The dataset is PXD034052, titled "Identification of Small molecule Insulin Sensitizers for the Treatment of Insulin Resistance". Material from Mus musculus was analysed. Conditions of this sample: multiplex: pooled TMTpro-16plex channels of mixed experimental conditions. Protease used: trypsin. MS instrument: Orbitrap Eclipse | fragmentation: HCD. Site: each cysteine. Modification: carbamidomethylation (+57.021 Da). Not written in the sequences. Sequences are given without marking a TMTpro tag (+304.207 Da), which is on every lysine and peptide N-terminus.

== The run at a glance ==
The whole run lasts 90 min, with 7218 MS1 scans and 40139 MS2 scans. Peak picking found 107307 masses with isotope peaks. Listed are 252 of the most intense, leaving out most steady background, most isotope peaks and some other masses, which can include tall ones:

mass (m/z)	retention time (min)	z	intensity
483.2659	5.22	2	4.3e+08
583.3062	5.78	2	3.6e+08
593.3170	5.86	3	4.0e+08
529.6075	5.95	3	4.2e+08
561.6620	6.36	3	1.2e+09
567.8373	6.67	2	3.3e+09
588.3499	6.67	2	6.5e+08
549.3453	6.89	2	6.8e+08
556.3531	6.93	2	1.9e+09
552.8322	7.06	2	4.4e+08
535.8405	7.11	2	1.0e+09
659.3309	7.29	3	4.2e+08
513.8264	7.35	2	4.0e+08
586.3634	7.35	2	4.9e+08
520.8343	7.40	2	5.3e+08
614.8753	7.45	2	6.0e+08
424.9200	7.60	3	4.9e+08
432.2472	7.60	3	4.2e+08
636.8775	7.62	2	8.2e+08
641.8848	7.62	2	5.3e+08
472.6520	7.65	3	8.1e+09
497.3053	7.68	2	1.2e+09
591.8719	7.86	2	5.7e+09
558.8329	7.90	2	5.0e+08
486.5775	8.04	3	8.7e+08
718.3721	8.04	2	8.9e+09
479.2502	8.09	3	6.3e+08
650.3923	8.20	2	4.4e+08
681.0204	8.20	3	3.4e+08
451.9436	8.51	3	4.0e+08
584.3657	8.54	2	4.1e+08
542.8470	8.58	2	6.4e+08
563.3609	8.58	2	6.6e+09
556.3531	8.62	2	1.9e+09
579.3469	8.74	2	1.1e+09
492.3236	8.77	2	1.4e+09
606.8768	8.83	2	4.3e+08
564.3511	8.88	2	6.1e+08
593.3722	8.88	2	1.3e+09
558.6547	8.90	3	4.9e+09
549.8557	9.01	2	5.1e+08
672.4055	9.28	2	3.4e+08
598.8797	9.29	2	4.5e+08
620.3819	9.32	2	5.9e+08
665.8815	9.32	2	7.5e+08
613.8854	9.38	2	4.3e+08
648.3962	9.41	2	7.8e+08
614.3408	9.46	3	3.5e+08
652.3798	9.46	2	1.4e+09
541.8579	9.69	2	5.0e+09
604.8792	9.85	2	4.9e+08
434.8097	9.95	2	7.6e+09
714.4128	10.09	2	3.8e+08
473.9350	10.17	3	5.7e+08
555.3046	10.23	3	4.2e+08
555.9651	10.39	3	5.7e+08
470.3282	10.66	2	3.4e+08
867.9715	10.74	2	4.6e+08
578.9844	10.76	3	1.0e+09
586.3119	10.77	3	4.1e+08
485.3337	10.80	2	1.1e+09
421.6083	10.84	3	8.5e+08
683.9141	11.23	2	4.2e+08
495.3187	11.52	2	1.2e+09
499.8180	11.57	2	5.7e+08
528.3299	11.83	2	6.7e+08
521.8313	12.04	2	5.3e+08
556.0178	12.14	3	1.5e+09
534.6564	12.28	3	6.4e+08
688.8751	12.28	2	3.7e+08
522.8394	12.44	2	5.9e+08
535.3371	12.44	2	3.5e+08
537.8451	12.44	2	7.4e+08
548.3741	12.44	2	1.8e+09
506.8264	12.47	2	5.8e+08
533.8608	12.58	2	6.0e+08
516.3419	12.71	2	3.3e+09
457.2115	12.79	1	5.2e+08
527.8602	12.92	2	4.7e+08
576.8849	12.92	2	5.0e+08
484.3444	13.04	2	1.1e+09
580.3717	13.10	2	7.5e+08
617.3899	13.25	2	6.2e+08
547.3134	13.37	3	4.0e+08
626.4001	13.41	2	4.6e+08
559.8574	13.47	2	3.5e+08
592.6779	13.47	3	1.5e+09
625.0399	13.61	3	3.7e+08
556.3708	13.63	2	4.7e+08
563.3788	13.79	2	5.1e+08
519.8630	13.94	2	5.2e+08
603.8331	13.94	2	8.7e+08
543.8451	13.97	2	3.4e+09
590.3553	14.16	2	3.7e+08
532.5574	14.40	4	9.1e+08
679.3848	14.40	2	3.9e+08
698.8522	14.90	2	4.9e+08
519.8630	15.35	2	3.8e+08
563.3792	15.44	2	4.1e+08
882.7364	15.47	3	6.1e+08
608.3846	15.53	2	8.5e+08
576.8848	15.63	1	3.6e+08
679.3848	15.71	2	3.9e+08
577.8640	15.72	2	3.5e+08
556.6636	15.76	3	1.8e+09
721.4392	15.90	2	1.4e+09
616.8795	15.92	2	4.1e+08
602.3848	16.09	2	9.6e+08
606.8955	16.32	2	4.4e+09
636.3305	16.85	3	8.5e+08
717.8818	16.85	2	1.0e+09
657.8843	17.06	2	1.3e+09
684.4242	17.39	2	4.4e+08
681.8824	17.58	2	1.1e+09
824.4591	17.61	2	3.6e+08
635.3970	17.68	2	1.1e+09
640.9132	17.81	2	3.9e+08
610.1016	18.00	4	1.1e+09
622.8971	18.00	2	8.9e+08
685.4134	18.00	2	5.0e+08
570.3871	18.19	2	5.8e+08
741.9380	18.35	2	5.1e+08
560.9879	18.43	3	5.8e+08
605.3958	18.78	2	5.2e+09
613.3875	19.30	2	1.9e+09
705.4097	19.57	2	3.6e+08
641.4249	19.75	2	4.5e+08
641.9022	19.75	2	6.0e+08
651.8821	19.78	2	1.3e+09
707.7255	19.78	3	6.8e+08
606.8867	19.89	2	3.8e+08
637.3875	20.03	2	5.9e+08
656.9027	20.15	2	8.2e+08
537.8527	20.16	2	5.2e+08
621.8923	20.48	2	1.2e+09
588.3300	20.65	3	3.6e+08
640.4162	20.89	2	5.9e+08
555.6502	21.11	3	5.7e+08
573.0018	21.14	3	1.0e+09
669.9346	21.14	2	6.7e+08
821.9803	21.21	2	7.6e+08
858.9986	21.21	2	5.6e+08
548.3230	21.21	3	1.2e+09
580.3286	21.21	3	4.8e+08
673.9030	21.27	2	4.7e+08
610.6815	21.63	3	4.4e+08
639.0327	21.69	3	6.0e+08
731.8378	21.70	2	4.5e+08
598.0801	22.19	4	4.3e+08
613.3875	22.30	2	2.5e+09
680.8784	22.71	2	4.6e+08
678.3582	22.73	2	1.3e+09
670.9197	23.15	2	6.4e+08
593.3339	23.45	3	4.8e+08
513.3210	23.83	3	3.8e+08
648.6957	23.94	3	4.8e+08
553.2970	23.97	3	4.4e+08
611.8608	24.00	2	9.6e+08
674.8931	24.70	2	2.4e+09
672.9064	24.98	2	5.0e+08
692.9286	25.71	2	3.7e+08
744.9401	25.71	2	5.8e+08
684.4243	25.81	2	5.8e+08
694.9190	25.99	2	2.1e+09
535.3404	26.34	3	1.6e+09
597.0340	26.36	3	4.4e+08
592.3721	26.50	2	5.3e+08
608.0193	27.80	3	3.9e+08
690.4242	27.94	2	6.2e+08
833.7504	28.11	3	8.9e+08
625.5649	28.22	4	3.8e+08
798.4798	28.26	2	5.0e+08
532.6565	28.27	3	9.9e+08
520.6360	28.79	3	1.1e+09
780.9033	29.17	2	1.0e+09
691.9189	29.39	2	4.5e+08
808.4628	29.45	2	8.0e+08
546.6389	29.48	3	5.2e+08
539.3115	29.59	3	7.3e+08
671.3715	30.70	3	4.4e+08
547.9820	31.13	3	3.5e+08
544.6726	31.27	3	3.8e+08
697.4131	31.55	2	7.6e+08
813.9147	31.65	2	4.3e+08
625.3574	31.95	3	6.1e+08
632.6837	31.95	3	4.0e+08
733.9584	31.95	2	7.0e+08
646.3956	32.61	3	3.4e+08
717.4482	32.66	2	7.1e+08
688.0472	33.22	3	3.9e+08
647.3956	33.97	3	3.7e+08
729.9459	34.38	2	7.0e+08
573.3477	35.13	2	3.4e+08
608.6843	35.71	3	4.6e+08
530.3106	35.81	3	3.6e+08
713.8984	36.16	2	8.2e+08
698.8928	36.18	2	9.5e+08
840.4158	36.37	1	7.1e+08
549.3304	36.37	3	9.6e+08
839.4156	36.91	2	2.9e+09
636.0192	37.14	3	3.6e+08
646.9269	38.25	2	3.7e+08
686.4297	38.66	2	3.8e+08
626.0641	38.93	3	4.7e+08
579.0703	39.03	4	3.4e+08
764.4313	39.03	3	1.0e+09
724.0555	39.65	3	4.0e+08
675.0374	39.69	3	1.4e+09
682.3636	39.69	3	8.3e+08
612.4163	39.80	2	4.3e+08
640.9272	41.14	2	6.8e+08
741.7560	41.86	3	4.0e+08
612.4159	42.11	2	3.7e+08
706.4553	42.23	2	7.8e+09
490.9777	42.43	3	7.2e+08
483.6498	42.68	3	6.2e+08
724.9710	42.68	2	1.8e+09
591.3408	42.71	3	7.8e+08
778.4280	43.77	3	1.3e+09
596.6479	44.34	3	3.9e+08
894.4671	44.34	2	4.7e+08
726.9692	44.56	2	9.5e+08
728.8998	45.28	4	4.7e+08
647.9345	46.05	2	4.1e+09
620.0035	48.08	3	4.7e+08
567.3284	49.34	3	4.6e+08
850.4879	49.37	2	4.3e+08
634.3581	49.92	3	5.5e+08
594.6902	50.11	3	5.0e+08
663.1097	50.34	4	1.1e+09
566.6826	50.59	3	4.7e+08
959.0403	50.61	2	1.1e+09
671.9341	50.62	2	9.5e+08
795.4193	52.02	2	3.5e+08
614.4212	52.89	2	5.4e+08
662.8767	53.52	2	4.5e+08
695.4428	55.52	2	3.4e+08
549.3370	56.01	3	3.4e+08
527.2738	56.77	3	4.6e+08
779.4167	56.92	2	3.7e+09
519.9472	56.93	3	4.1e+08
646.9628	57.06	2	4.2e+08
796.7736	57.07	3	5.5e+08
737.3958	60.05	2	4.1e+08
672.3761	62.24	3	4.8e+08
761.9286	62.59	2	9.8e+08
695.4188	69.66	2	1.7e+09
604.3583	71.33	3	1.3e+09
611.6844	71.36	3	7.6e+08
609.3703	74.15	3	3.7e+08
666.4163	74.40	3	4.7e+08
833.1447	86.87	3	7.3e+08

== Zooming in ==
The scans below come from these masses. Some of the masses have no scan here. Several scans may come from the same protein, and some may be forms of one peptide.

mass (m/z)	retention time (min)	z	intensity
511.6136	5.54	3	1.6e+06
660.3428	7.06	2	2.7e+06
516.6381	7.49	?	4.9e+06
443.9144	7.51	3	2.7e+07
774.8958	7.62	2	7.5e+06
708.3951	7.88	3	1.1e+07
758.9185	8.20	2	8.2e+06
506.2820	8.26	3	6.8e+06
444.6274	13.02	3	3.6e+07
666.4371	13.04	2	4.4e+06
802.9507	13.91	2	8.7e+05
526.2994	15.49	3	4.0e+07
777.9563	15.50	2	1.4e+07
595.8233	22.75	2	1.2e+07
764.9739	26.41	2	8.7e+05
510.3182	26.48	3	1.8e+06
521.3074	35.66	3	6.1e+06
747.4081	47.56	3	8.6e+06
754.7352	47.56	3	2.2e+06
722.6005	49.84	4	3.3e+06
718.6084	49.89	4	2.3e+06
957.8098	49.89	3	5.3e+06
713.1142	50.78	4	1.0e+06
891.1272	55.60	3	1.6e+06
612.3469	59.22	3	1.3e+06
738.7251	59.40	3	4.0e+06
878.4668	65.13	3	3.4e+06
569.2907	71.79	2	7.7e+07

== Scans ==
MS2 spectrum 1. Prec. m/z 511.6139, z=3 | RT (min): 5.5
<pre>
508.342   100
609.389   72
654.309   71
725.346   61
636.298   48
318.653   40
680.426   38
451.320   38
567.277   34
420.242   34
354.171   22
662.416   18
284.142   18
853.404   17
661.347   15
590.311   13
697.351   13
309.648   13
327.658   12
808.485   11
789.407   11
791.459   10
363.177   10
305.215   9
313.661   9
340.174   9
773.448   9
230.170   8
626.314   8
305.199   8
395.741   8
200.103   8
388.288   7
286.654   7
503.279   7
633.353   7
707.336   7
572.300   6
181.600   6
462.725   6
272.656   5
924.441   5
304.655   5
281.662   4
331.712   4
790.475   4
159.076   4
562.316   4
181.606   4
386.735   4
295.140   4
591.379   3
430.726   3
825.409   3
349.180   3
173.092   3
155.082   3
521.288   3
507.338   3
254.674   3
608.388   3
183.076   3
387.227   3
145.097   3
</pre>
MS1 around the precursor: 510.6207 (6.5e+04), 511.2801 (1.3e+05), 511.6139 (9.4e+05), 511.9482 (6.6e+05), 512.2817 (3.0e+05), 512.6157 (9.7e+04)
Peptide candidates:
1. DM[+15.9949]SAQATGK [0.99]
Ion assignments: y1 (451.320); y2 (508.342); y2++ (254.674); y3 (609.389); y3++ (305.199); y4 (680.426); y5 (808.485); b1 (420.242); b2 (567.277); b3 (654.309); b4 (725.346); b5 (853.404); b6 (924.441); y3-H2O (591.379); y4-H2O (662.416); y4-H2O++ (331.712); y5-H2O (790.475); y5-NH3 (791.459); y5-H2O++ (395.741); b2-CH4SO (503.279); b3-CH4SO (590.311); b3-H2O (636.298); b4-CH4SO (661.347); b4-H2O (707.336); b5-CH4SO (789.407); a3 (626.314); a4 (697.351); a5 (825.409); int(AT-CO) (145.097); int(AT-H2O) (155.082); int(SA) (159.076); int(AT) (173.092); int(AQ) (200.103); tag ion (305.215)

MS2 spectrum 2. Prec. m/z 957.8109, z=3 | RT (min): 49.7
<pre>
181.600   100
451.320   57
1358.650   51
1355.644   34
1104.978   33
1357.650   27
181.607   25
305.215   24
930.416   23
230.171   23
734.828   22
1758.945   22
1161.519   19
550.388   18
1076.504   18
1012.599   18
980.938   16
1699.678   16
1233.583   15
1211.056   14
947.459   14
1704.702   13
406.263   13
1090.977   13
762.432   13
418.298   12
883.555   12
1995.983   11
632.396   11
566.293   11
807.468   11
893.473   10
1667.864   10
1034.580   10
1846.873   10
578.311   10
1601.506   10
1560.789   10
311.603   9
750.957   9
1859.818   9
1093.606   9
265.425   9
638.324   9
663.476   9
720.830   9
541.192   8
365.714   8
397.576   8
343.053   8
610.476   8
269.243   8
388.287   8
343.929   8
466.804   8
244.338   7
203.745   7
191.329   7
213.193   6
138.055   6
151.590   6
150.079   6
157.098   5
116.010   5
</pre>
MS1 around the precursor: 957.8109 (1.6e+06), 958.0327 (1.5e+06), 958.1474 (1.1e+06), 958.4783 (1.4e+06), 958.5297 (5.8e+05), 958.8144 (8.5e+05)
Peptide candidates:
1. TCFYAEQGGQIYDEGYLVK plus a sodium ion in place of a proton (+21.982 Da), site not determined [0.90]
Ion assignments: y1 (451.320); y2 (550.388); y3 (663.476); y5 (883.555); y6 (1012.599); y12 (1667.864); y15 (1995.983); y18++ (1233.583); b1 (406.263); b2 (566.293); b5 (947.459); b6 (1076.504); b13 (1859.818); tag ion (305.215)

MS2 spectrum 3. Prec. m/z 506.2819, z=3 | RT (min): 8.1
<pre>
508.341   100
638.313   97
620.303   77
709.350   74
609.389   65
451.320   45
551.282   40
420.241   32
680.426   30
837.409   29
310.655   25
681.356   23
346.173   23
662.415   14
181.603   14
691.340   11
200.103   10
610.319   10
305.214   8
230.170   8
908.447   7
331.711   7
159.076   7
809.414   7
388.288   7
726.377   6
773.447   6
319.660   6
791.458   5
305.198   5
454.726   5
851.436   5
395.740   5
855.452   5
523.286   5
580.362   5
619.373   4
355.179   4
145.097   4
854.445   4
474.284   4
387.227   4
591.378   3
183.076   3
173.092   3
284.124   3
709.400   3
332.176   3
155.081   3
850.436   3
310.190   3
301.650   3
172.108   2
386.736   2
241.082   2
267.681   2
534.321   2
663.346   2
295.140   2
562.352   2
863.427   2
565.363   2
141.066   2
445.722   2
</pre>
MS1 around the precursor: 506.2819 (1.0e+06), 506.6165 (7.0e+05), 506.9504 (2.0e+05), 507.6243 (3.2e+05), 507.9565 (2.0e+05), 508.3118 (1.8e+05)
Compared with scan 1, the neutral mass is about 16.00 Da lighter. The peaks in common include scan 1's b1, y1, y2, y3, y3++ and y4. Shifted by that mass: that scan's b2 to 551.282, b3 to 638.313, b4 to 709.350, b5 to 837.409, b6 to 908.447.
Peptide candidates:
1. DMSAQATGK [0.99]
Ion assignments: y1 (451.320); y2 (508.341); y3 (609.389); y3++ (305.198); y4 (680.426); b1 (420.241); b2 (551.282); b3 (638.313); b4 (709.350); b5 (837.409); b6 (908.447); y3-H2O (591.378); y4-H2O (662.415); y4-H2O++ (331.711); y5-NH3 (791.458); y5-H2O++ (395.740); b3-H2O (620.303); b4-H2O (691.340); a2 (523.286); a3 (610.319); a4 (681.356); a5 (809.414); int(SA-H2O) (141.066); int(AT-CO) (145.097); int(AT-H2O) (155.081); int(SA) (159.076); int(AQ-CO) (172.108); int(AT) (173.092); int(AQ) (200.103); tag ion (305.214)

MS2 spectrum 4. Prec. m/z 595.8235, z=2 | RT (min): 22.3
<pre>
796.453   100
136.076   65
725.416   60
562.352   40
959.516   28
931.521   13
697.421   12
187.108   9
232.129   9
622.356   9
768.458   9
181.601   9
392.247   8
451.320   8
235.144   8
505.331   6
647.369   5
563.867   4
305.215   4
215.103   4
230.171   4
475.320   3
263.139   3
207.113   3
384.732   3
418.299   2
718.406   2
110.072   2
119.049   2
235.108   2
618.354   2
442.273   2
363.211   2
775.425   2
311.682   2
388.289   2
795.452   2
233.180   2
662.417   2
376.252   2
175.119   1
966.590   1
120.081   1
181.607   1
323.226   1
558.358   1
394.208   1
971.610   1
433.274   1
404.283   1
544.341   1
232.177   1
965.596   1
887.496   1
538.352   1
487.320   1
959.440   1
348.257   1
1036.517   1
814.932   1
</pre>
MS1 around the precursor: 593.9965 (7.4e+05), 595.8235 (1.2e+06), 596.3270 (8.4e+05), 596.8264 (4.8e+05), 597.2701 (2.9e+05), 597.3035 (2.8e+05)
Peptide candidates:
1. SLGYAYVN [0.98]
Ion assignments: y2 (232.129); b1 (392.247); b2 (505.331); b3 (562.352); b4 (725.416); b5 (796.453); b6 (959.516); y2-NH3 (215.103); b2-H2O (487.320); b3-H2O (544.341); a4 (697.421); a5 (768.458); a6 (931.521); int(YA-CO) (207.113); int(YA) (235.108); int(YV-CO) (235.144); int(YV) (263.139); Imm-Y (136.076); tag ion (305.215)

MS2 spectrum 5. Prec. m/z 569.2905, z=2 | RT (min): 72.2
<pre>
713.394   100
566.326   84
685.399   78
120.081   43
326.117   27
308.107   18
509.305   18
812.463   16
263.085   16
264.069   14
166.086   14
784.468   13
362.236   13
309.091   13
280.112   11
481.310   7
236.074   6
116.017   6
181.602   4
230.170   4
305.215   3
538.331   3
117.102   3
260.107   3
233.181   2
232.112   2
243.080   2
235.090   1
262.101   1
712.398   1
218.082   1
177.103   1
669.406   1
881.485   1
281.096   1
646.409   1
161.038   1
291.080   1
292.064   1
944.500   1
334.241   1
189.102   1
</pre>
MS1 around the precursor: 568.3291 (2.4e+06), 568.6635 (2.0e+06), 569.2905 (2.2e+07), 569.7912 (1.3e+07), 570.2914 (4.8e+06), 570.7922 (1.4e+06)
Peptide candidates:
1. GFGFVCF [0.99]
Ion assignments: y1 (166.086); y2 (326.117); b1 (362.236); b2 (509.305); b3 (566.326); b4 (713.394); b5 (812.463); y2-H2O (308.107); a1 (334.241); a2 (481.310); a3 (538.331); a4 (685.399); a5 (784.468); int(VC-CO) (232.112); int(VC) (260.107); Imm-F (120.081); tag ion (305.215)

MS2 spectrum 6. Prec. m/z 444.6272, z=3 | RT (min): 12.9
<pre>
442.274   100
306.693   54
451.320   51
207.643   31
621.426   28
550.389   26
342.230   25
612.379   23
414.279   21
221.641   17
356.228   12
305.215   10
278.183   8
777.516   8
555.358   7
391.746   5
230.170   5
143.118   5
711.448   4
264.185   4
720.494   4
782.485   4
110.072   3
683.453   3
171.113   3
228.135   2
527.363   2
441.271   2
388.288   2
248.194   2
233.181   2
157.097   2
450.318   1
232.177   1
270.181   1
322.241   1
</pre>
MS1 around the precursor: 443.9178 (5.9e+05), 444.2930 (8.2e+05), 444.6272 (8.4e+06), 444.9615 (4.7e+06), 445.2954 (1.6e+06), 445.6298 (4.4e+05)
Peptide candidates:
1. HIGVAVK [0.99]
Ion assignments: y1 (451.320); y2 (550.389); y3 (621.426); y4 (720.494); y5 (777.516); b1 (442.274); b1++ (221.641); b2 (555.358); b2++ (278.183); b3 (612.379); b3++ (306.693); b4 (711.448); b4++ (356.228); b5 (782.485); b5++ (391.746); a1 (414.279); a2 (527.363); a4 (683.453); int(IG-CO) (143.118); int(GV) (157.097); int(IG) (171.113); int(GVA) (228.135); int(IGV) (270.181); Imm-H (110.072); tag ion (305.215)

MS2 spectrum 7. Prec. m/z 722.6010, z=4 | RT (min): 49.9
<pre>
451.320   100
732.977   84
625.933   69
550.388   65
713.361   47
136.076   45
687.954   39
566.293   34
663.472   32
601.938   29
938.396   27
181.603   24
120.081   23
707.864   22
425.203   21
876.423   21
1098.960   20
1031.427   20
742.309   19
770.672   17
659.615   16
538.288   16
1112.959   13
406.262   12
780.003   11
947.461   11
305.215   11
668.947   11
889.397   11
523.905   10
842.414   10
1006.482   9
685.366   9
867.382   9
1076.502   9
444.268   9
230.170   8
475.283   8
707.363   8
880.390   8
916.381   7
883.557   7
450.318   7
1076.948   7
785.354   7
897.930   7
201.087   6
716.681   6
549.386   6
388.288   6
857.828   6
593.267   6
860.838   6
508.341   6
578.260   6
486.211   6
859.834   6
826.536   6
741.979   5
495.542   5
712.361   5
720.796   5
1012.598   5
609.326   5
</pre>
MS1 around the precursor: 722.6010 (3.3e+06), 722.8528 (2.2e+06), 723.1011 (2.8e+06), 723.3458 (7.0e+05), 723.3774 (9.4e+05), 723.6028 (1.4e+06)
Against scan 2, the neutral mass is about 15.96 Da heavier. The peaks in common include that scan's b2, b5, b6, y1, y2, y3, y5 and y6.
Peptide candidates:
1. TCFYAEQGGQIYDEGYLVK and a calcium ion in place of two protons (+37.947 Da), position not fixed by the fragments [0.90]
Ion assignments: y1 (451.320); y2 (550.388); y3 (663.472); y4 (826.536); y5 (883.557); y6 (1012.598); y12++ (842.414); y15++ (1006.482); b1 (406.262); b2 (566.293); b3 (713.361); b4 (876.423); b5 (947.461); b6 (1076.502); y9-H2O++ (712.361); y13-NH3++ (897.930); a3 (685.366); int(AE) (201.087); Imm-F (120.081); Imm-Y (136.076); tag ion (305.215)

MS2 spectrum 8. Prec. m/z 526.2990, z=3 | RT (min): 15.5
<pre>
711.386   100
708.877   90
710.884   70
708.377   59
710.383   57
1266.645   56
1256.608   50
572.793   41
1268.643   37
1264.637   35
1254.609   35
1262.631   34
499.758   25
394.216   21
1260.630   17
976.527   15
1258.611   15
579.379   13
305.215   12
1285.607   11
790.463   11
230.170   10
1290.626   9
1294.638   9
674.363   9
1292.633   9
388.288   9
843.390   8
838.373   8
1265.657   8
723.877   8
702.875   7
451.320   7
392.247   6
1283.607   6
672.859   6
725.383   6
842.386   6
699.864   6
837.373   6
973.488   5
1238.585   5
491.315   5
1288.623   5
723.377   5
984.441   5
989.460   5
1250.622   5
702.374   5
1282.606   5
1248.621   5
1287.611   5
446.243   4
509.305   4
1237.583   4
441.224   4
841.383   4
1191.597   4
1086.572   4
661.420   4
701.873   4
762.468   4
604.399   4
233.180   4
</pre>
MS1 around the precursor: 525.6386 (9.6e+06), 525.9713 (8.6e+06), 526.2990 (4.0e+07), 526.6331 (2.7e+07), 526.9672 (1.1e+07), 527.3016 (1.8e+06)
Peptide candidates:
1. SVLGEADQK and a sodium ion in place of a proton (+21.982 Da), position not fixed by the fragments [0.40]
Ion assignments: y1 (451.320); y2 (579.379); y4++ (394.216); y6 (973.488); y7 (1086.572); b1 (392.247); b2 (491.315); b3 (604.399); b4 (661.420); b5 (790.463); a5 (762.468); tag ion (305.215)

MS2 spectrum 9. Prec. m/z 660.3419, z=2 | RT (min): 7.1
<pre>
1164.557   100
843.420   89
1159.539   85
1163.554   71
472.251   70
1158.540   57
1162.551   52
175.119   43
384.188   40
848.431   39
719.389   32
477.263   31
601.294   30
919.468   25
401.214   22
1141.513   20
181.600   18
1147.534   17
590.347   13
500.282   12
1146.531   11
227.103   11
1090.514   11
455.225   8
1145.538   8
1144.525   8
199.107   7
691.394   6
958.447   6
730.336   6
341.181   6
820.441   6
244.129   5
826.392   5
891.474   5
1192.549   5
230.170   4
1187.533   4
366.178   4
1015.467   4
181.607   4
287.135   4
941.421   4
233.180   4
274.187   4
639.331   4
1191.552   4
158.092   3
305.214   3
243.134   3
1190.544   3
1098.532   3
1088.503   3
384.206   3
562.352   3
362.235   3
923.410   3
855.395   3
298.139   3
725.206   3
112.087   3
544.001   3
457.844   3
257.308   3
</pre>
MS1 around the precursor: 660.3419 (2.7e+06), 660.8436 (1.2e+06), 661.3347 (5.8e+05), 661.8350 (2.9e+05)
Peptide candidates:
1. GDLEEAPER [0.99]
Ion assignments: y1 (175.119); y3 (401.214); y4 (472.251); y5 (601.294); y6 (730.336); y7 (843.420); y8 (958.447); b1 (362.235); b2 (477.263); b3 (590.347); b4 (719.389); b5 (848.431); b6 (919.468); y1-NH3 (158.092); y2-NH3 (287.135); y3-NH3 (384.188); y4-NH3 (455.225); y7-NH3 (826.392); y8-NH3 (941.421); a3 (562.352); a4 (691.394); a5 (820.441); a6 (891.474); int(PE-CO) (199.107); int(PE) (227.103); int(LE) (243.134); int(EAP) (298.139); Imm-R-NH3 (112.087); tag ion (305.214)

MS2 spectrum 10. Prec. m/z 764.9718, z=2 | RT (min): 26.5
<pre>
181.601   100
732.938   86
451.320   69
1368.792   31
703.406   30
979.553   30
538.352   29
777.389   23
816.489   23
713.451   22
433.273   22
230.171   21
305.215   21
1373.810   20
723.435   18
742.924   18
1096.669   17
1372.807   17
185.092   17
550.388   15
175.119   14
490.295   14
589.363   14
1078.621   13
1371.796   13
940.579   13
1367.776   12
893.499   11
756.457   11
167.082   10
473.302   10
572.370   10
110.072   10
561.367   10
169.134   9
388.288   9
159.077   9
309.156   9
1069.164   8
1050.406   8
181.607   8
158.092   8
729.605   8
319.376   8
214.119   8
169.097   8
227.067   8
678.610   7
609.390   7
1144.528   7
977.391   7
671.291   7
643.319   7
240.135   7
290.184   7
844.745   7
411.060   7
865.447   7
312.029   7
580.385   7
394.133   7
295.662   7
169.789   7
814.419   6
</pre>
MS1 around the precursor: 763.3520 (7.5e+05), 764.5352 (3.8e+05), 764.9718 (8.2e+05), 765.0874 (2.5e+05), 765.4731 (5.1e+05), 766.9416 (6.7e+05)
Peptide candidates:
1. QGVNLYVK [0.99]
Ion assignments: y1 (451.320); y2 (550.388); y3 (713.451); y5 (940.579); y7 (1096.669); b1 (433.273); b2 (490.295); b3 (589.363); b4 (703.406); b5 (816.489); b6 (979.553); b7 (1078.621); a3 (561.367); parent-NH3++ (756.457); tag ion (305.215)

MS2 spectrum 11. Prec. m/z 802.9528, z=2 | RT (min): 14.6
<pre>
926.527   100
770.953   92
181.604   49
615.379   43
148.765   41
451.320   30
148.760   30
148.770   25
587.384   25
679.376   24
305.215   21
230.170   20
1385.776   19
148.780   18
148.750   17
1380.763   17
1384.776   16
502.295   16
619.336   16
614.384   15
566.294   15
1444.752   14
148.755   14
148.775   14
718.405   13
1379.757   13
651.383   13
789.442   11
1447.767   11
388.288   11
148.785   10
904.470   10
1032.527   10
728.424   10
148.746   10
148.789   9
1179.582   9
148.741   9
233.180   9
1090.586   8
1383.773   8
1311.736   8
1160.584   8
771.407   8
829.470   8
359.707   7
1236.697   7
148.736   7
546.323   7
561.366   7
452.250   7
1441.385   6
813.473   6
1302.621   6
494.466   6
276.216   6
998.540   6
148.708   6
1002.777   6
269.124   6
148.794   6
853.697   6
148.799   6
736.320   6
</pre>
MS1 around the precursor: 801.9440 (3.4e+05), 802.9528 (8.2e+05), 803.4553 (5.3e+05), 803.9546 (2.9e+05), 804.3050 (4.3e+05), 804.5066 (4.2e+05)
Peptide candidates: none found

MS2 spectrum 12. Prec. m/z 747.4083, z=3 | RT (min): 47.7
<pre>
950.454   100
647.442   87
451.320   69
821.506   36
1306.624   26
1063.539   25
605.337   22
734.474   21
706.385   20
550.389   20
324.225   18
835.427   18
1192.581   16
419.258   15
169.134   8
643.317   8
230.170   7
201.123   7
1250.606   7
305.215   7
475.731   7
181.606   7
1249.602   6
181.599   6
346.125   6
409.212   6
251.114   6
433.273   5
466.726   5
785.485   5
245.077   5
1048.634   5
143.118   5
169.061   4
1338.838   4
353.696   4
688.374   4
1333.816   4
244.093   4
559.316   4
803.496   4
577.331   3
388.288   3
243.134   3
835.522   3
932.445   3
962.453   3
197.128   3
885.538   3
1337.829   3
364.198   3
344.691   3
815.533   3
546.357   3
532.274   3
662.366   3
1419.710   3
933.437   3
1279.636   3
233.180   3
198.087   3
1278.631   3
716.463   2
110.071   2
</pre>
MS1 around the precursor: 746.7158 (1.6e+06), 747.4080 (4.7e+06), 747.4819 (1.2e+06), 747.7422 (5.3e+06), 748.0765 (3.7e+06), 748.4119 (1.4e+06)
Peptide candidates:
1. NWTEDIEGGISSPVK [0.99]
Ion assignments: y1 (451.320); y2 (550.389); y3 (647.442); y3++ (324.225); y4 (734.474); y5 (821.506); y8 (1048.634); b1 (419.258); b2 (605.337); b3 (706.385); b4 (835.427); b5 (950.454); b6 (1063.539); b7 (1192.581); b8 (1249.602); b9 (1306.624); b10 (1419.710); y4-H2O (716.463); y5-H2O (803.496); b3-H2O (688.374); b5-H2O (932.445); b5-NH3 (933.437); a9 (1278.631); int(PV-CO) (169.134); int(PV) (197.128); int(IS) (201.123); int(IE) (243.134); int(EGG) (244.093); int(ED) (245.077); int(TED) (346.125); tag ion (305.215); b8 iso1 (1250.606); a9 iso1 (1279.636)

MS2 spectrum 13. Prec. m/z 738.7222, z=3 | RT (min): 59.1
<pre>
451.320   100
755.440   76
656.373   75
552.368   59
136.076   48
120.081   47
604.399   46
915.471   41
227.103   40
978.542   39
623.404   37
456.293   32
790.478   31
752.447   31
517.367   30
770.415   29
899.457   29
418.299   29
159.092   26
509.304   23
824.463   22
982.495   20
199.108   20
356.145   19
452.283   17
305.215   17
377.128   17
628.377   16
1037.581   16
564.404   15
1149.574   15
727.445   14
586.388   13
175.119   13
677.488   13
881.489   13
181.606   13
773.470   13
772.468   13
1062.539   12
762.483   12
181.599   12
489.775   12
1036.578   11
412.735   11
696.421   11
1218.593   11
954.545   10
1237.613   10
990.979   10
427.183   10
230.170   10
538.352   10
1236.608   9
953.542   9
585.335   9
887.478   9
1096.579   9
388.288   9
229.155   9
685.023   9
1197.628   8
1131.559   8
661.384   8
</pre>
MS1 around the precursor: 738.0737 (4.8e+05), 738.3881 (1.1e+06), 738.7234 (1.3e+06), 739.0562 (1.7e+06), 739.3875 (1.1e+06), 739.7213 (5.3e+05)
Peptide candidates:
1. FGFVCFSSPEEATK [0.99]
Ion assignments: y1 (451.320); y2 (552.368); y3 (623.404); y4 (752.447); y5 (881.489); y6 (978.542); y6++ (489.775); b1 (452.283); b2 (509.304); b3 (656.373); b4 (755.440); b5 (915.471); b6 (1062.539); b7 (1149.574); b8 (1236.608); b7-H2O (1131.559); b8-H2O (1218.593); a3 (628.377); a4 (727.445); a5 (887.478); int(PE-CO) (199.108); int(PE) (227.103); int(PEE) (356.145); int(PEEA) (427.183); Imm-F (120.081); tag ion (305.215); b8 iso1 (1237.613)

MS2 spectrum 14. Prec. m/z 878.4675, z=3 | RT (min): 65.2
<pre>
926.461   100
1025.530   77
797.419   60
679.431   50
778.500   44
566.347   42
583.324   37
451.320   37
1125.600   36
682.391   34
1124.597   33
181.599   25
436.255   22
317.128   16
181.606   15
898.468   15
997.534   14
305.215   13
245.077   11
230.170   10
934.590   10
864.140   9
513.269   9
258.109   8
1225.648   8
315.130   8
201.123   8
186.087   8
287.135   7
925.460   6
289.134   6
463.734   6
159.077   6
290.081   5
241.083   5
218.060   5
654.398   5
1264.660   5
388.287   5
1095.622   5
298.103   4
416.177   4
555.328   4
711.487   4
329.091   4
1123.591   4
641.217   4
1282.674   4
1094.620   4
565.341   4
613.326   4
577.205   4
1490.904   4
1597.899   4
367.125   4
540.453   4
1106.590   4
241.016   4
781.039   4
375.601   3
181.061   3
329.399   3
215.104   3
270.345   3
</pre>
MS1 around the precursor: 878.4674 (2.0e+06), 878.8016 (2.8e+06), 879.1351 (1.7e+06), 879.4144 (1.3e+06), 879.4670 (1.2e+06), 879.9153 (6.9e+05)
Peptide candidates:
1. MFVDEVVTGQECGVVLDK [0.99]
Ion assignments: y1 (451.320); y2 (566.347); y3 (679.431); y4 (778.500); y6 (934.590); y7 (1094.620); b1 (436.255); b2 (583.324); b3 (682.391); b4 (797.419); b5 (926.461); b6 (1025.530); b7 (1124.597); b8 (1225.648); b9 (1282.674); b7-H2O (1106.590); b9-H2O (1264.660); a2 (555.328); a3 (654.398); a5 (898.468); a6 (997.534); int(TG) (159.077); int(GQ) (186.087); int(VT) (201.123); int(VD) (215.104); int(CG) (218.060); int(DE) (245.077); int(QE) (258.109); int(TGQ) (287.135); int(EC) (290.081); int(GQE) (315.130); int(CGV) (317.128); int(TGQE) (416.177); tag ion (305.215); y7 iso1 (1095.622); b7 iso1 (1125.600)

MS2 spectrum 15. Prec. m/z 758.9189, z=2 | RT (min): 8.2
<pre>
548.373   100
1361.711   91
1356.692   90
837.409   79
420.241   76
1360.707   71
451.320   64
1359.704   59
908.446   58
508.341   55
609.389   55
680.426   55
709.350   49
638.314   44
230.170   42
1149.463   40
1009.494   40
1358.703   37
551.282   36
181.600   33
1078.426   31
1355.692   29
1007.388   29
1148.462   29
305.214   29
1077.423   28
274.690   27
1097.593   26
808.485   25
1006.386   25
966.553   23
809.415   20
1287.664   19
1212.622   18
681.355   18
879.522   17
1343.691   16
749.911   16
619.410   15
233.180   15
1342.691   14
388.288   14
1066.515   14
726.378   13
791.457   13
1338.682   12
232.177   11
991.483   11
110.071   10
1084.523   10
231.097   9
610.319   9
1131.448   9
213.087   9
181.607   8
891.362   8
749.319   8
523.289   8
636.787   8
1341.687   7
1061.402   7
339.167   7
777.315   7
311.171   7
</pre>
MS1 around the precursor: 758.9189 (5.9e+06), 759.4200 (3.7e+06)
The same neutral mass as scan 3, at another charge and at about the same time. Recurring here: scan 3's b3, b4, b5, b6, y1, y2, y3 and y4.
Peptide candidates:
1. DMSAQATGK [0.99]
Ion assignments: y1 (451.320); y2 (508.341); y3 (609.389); y4 (680.426); y5 (808.485); y6 (879.522); y7 (966.553); y8 (1097.593); b1 (420.241); b2 (551.282); b3 (638.314); b4 (709.350); b5 (837.409); b6 (908.446); b7 (1009.494); b8 (1066.515); y5-NH3 (791.457); b7-H2O (991.483); a2 (523.289); a3 (610.319); a4 (681.355); a5 (809.415); parent-H2O++ (749.911); tag ion (305.214)

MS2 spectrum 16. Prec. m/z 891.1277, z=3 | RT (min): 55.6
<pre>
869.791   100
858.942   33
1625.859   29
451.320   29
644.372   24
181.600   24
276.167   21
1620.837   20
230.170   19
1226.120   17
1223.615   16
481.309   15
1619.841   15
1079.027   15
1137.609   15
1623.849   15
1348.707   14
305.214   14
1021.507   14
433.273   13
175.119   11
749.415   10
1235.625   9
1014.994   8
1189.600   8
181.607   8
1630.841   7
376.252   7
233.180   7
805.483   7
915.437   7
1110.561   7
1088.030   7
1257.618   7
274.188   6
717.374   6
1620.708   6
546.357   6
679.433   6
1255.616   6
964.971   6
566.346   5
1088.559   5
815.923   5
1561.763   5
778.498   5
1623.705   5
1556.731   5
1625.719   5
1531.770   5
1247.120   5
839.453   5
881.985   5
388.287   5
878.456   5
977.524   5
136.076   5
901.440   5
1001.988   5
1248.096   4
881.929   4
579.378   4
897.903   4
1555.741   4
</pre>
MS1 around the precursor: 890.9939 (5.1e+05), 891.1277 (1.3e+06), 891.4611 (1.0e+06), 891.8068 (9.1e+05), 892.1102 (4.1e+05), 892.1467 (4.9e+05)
Peptide candidates:
1. M[+15.9949]FVDEVVTGQECGVVLDK and a sodium ion in place of a proton (+21.982 Da), position not fixed by the fragments [0.40]
Ion assignments: y1 (451.320); y2 (566.346); y3 (679.433); y4 (778.498); y11 (1531.770); y12 (1630.841); y12++ (815.923); y17++ (1110.561); b4-CH4SO (749.415); b5-CH4SO (878.456); b6-CH4SO (977.524); parent-CH4SO+++ (869.791); tag ion (305.214)

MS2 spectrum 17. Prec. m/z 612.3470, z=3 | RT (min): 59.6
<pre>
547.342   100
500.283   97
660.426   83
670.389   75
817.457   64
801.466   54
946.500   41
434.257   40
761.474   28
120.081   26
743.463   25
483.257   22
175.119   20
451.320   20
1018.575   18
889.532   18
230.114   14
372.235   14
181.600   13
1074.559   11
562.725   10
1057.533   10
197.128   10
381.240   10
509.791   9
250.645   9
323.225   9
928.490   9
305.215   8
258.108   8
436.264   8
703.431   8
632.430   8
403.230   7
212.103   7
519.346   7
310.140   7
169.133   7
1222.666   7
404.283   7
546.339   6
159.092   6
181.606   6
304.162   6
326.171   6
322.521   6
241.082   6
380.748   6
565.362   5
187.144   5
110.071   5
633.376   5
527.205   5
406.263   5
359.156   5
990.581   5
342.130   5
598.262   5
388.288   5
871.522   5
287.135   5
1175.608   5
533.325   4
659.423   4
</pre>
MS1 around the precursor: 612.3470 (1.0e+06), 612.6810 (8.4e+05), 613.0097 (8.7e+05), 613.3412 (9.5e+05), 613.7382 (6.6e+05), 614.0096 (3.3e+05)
Peptide candidates:
1. ELLTQEFGIPVER [0.99]
Ion assignments: y1 (175.119); y2 (304.162); y3 (403.230); y4 (500.283); y4++ (250.645); y6 (670.389); y7 (817.457); y8 (946.500); y9 (1074.559); y10 (1175.608); b1 (434.257); b2 (547.342); b3 (660.426); b4 (761.474); b5 (889.532); b6 (1018.575); b8 (1222.666); y2-NH3 (287.135); y4-NH3 (483.257); y8-H2O (928.490); y9-NH3 (1057.533); b4-H2O (743.463); b5-H2O (871.522); a1 (406.263); a2 (519.346); a3 (632.430); a6 (990.581); int(PV-CO) (169.133); int(PV) (197.128); int(TQ-H2O) (212.103); int(TQ) (230.114); int(QE) (258.108); int(PVE) (326.171); int(TQE) (359.156); Imm-F (120.081); tag ion (305.215)

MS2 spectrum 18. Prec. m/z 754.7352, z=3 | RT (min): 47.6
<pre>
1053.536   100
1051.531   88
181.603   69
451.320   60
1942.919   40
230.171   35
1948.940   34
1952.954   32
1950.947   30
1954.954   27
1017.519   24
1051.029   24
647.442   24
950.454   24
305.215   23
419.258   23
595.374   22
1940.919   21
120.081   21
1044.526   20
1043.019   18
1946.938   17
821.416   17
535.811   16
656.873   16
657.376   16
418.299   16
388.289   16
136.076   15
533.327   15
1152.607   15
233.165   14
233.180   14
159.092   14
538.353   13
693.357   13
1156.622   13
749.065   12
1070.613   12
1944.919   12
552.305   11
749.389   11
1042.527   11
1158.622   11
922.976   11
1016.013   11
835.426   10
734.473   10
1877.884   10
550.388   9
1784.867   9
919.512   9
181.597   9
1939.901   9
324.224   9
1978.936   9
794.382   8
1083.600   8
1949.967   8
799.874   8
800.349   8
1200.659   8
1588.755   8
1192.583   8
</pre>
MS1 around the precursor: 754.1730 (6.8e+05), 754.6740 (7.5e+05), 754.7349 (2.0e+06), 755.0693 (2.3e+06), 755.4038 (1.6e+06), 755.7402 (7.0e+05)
Peptide candidates: unidentified

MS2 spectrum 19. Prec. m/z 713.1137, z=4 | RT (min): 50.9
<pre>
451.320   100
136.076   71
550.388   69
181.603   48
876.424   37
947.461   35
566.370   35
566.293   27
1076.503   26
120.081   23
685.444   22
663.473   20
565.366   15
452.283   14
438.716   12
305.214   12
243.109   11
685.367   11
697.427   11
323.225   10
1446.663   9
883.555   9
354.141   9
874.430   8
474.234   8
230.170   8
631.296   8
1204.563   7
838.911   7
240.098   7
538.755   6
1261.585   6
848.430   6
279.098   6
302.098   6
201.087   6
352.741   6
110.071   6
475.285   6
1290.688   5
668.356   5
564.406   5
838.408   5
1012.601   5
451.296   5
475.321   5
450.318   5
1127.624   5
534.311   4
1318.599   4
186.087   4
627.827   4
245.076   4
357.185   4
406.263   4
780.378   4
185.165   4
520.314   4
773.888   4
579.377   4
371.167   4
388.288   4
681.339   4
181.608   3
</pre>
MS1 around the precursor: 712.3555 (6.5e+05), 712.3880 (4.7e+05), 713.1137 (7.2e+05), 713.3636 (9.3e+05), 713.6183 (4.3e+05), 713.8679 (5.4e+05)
Relative to scan 2, this peptide measures about 21.99 Da lighter. The peaks in common include scan 2's b2, b5, b6, y1, y2, y3, y5 and y6.
Peptide candidates:
1. TCFYAEQGGQIYDEGYLVK [0.99]
Ion assignments: y1 (451.320); y2 (550.388); y3 (663.473); y5 (883.555); y6 (1012.601); y7 (1127.624); y8 (1290.688); b1 (406.263); b2 (566.293); b4 (876.424); b5 (947.461); b6 (1076.503); b7 (1204.563); b8 (1261.585); b9 (1318.599); b10 (1446.663); a3 (685.367); a4 (848.430); int(QG) (186.087); int(AE) (201.087); int(QGG) (243.109); int(DE) (245.076); int(YD) (279.098); int(DEG) (302.098); int(QGGQ) (371.167); Imm-F (120.081); Imm-Y (136.076); tag ion (305.214)

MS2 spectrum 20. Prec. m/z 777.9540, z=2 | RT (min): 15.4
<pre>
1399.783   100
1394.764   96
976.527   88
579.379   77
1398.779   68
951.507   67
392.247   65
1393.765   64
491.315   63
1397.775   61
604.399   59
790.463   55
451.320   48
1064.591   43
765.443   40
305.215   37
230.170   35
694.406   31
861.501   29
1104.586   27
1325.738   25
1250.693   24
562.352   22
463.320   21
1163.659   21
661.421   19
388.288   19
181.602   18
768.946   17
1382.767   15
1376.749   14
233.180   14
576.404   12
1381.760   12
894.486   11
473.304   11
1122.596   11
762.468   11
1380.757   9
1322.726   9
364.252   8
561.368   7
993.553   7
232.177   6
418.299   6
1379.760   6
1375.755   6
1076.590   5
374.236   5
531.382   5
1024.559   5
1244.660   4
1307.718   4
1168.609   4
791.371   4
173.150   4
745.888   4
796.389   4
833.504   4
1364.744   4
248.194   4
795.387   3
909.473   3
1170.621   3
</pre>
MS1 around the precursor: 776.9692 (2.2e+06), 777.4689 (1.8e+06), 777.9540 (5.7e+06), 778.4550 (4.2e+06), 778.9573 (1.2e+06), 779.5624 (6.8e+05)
Peptide candidates:
1. SVLGEADQK [0.99]
Ion assignments: y1 (451.320); y2 (579.379); y3 (694.406); y4 (765.443); y5 (894.486); y6 (951.507); y7 (1064.591); y8 (1163.659); b1 (392.247); b2 (491.315); b3 (604.399); b4 (661.421); b5 (790.463); b6 (861.501); b7 (976.527); b8 (1104.586); y2-H2O (561.368); y2-NH3 (562.352); b2-H2O (473.304); a1 (364.252); a2 (463.320); a3 (576.404); a5 (762.468); a6 (833.504); a8 (1076.590); parent-H2O++ (768.946); tag ion (305.215)

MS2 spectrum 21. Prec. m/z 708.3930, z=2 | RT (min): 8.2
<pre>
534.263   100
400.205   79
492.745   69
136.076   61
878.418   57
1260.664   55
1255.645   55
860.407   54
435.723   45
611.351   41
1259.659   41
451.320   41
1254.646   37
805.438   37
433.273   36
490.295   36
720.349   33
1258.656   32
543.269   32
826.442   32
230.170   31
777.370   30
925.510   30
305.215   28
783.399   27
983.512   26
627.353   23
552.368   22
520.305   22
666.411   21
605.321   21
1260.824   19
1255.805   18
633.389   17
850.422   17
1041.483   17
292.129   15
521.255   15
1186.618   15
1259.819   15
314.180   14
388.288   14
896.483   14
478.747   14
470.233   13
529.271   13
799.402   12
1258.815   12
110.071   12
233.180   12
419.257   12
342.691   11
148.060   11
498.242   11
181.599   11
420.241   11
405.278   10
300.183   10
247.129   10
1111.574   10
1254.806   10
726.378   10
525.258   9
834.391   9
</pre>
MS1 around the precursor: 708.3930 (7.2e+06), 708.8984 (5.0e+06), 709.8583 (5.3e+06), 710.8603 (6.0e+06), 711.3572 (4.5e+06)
Peptide candidates:
1. QSLGDCK [0.99]
Ion assignments: y1 (451.320); y2 (611.351); y3 (726.378); y4 (783.399); y5 (896.483); y6 (983.512); b1 (433.273); b2 (520.305); b3 (633.389); b5 (805.438); a1 (405.278); tag ion (305.215)

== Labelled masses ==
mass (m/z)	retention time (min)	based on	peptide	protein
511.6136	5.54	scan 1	DM[+15.9949]SAQATGK	Aars1
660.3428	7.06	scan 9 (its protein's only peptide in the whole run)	GDLEEAPER	Slc20a1 (rests on one peptide)
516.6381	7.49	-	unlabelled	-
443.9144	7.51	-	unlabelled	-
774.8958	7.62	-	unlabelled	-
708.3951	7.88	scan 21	QSLGDCK	Aars1
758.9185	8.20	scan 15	DMSAQATGK	Aars1
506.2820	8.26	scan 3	DMSAQATGK	Aars1
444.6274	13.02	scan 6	HIGVAVK	Nfic
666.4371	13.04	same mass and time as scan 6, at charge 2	HIGVAVK	Nfic
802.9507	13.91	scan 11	unlabelled	-
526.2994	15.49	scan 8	SVLGEADQK + a sodium ion in place of a proton (+21.982 Da) (site open) (only a guess)	Aars1, if the peptide is right
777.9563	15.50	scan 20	SVLGEADQK	Aars1
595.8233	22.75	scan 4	SLGYAYVN	Pabpc1
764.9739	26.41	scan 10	QGVNLYVK	Pabpc1 (or a close relative)
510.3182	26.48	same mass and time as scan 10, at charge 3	QGVNLYVK	Pabpc1 (or a close relative)
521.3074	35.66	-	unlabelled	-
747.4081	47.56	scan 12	NWTEDIEGGISSPVK	Nfic
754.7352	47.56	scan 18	unlabelled	-
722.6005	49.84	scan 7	TCFYAEQGGQIYDEGYLVK, carrying a calcium ion in place of two protons (+37.947 Da) at an undetermined site	Aars1
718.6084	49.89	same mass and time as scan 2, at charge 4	TCFYAEQGGQIYDEGYLVK with a sodium ion in place of a proton (+21.982 Da); the site is not settled	Aars1
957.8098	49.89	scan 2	TCFYAEQGGQIYDEGYLVK with a sodium ion in place of a proton (+21.982 Da) (unlocalised)	Aars1
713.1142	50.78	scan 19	TCFYAEQGGQIYDEGYLVK	Aars1
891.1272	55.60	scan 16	M[+15.9949]FVDEVVTGQECGVVLDK, carrying a sodium ion in place of a proton (+21.982 Da) at an undetermined site (only a guess)	Aars1, if the peptide is right
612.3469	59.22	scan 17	ELLTQEFGIPVER	Aars1
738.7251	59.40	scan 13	FGFVCFSSPEEATK	Pabpc1 (or a close relative)
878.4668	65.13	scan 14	MFVDEVVTGQECGVVLDK	Aars1
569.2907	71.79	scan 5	GFGFVCF	Pabpc1 (or a close relative)

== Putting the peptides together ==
- Scans 1, 2, 3, 7, 14, 15, 17, 19, 20 and 21: 6 peptides of Alanine--tRNA ligase, cytoplasmic (Aars1, Q8BGQ7). These scans cover residues 120-132, 398-404, 514-550, 617-625 and 935-943 of its 968 residues. Scans 8 and 16 may belong here too.
- Scans 4, 5, 10 and 13: 4 peptides of Polyadenylate-binding protein 1 (Pabpc1, P29341). These scans cover residues 51-58, 292-299 and 334-348 of its 636 residues. 3 of the peptides could also come from a close relative.
- Scans 6 and 12: 2 peptides of Nuclear factor 1 C-type (Nfic, P70255). These scans cover residues 168-174 and 312-326 of its 439 residues.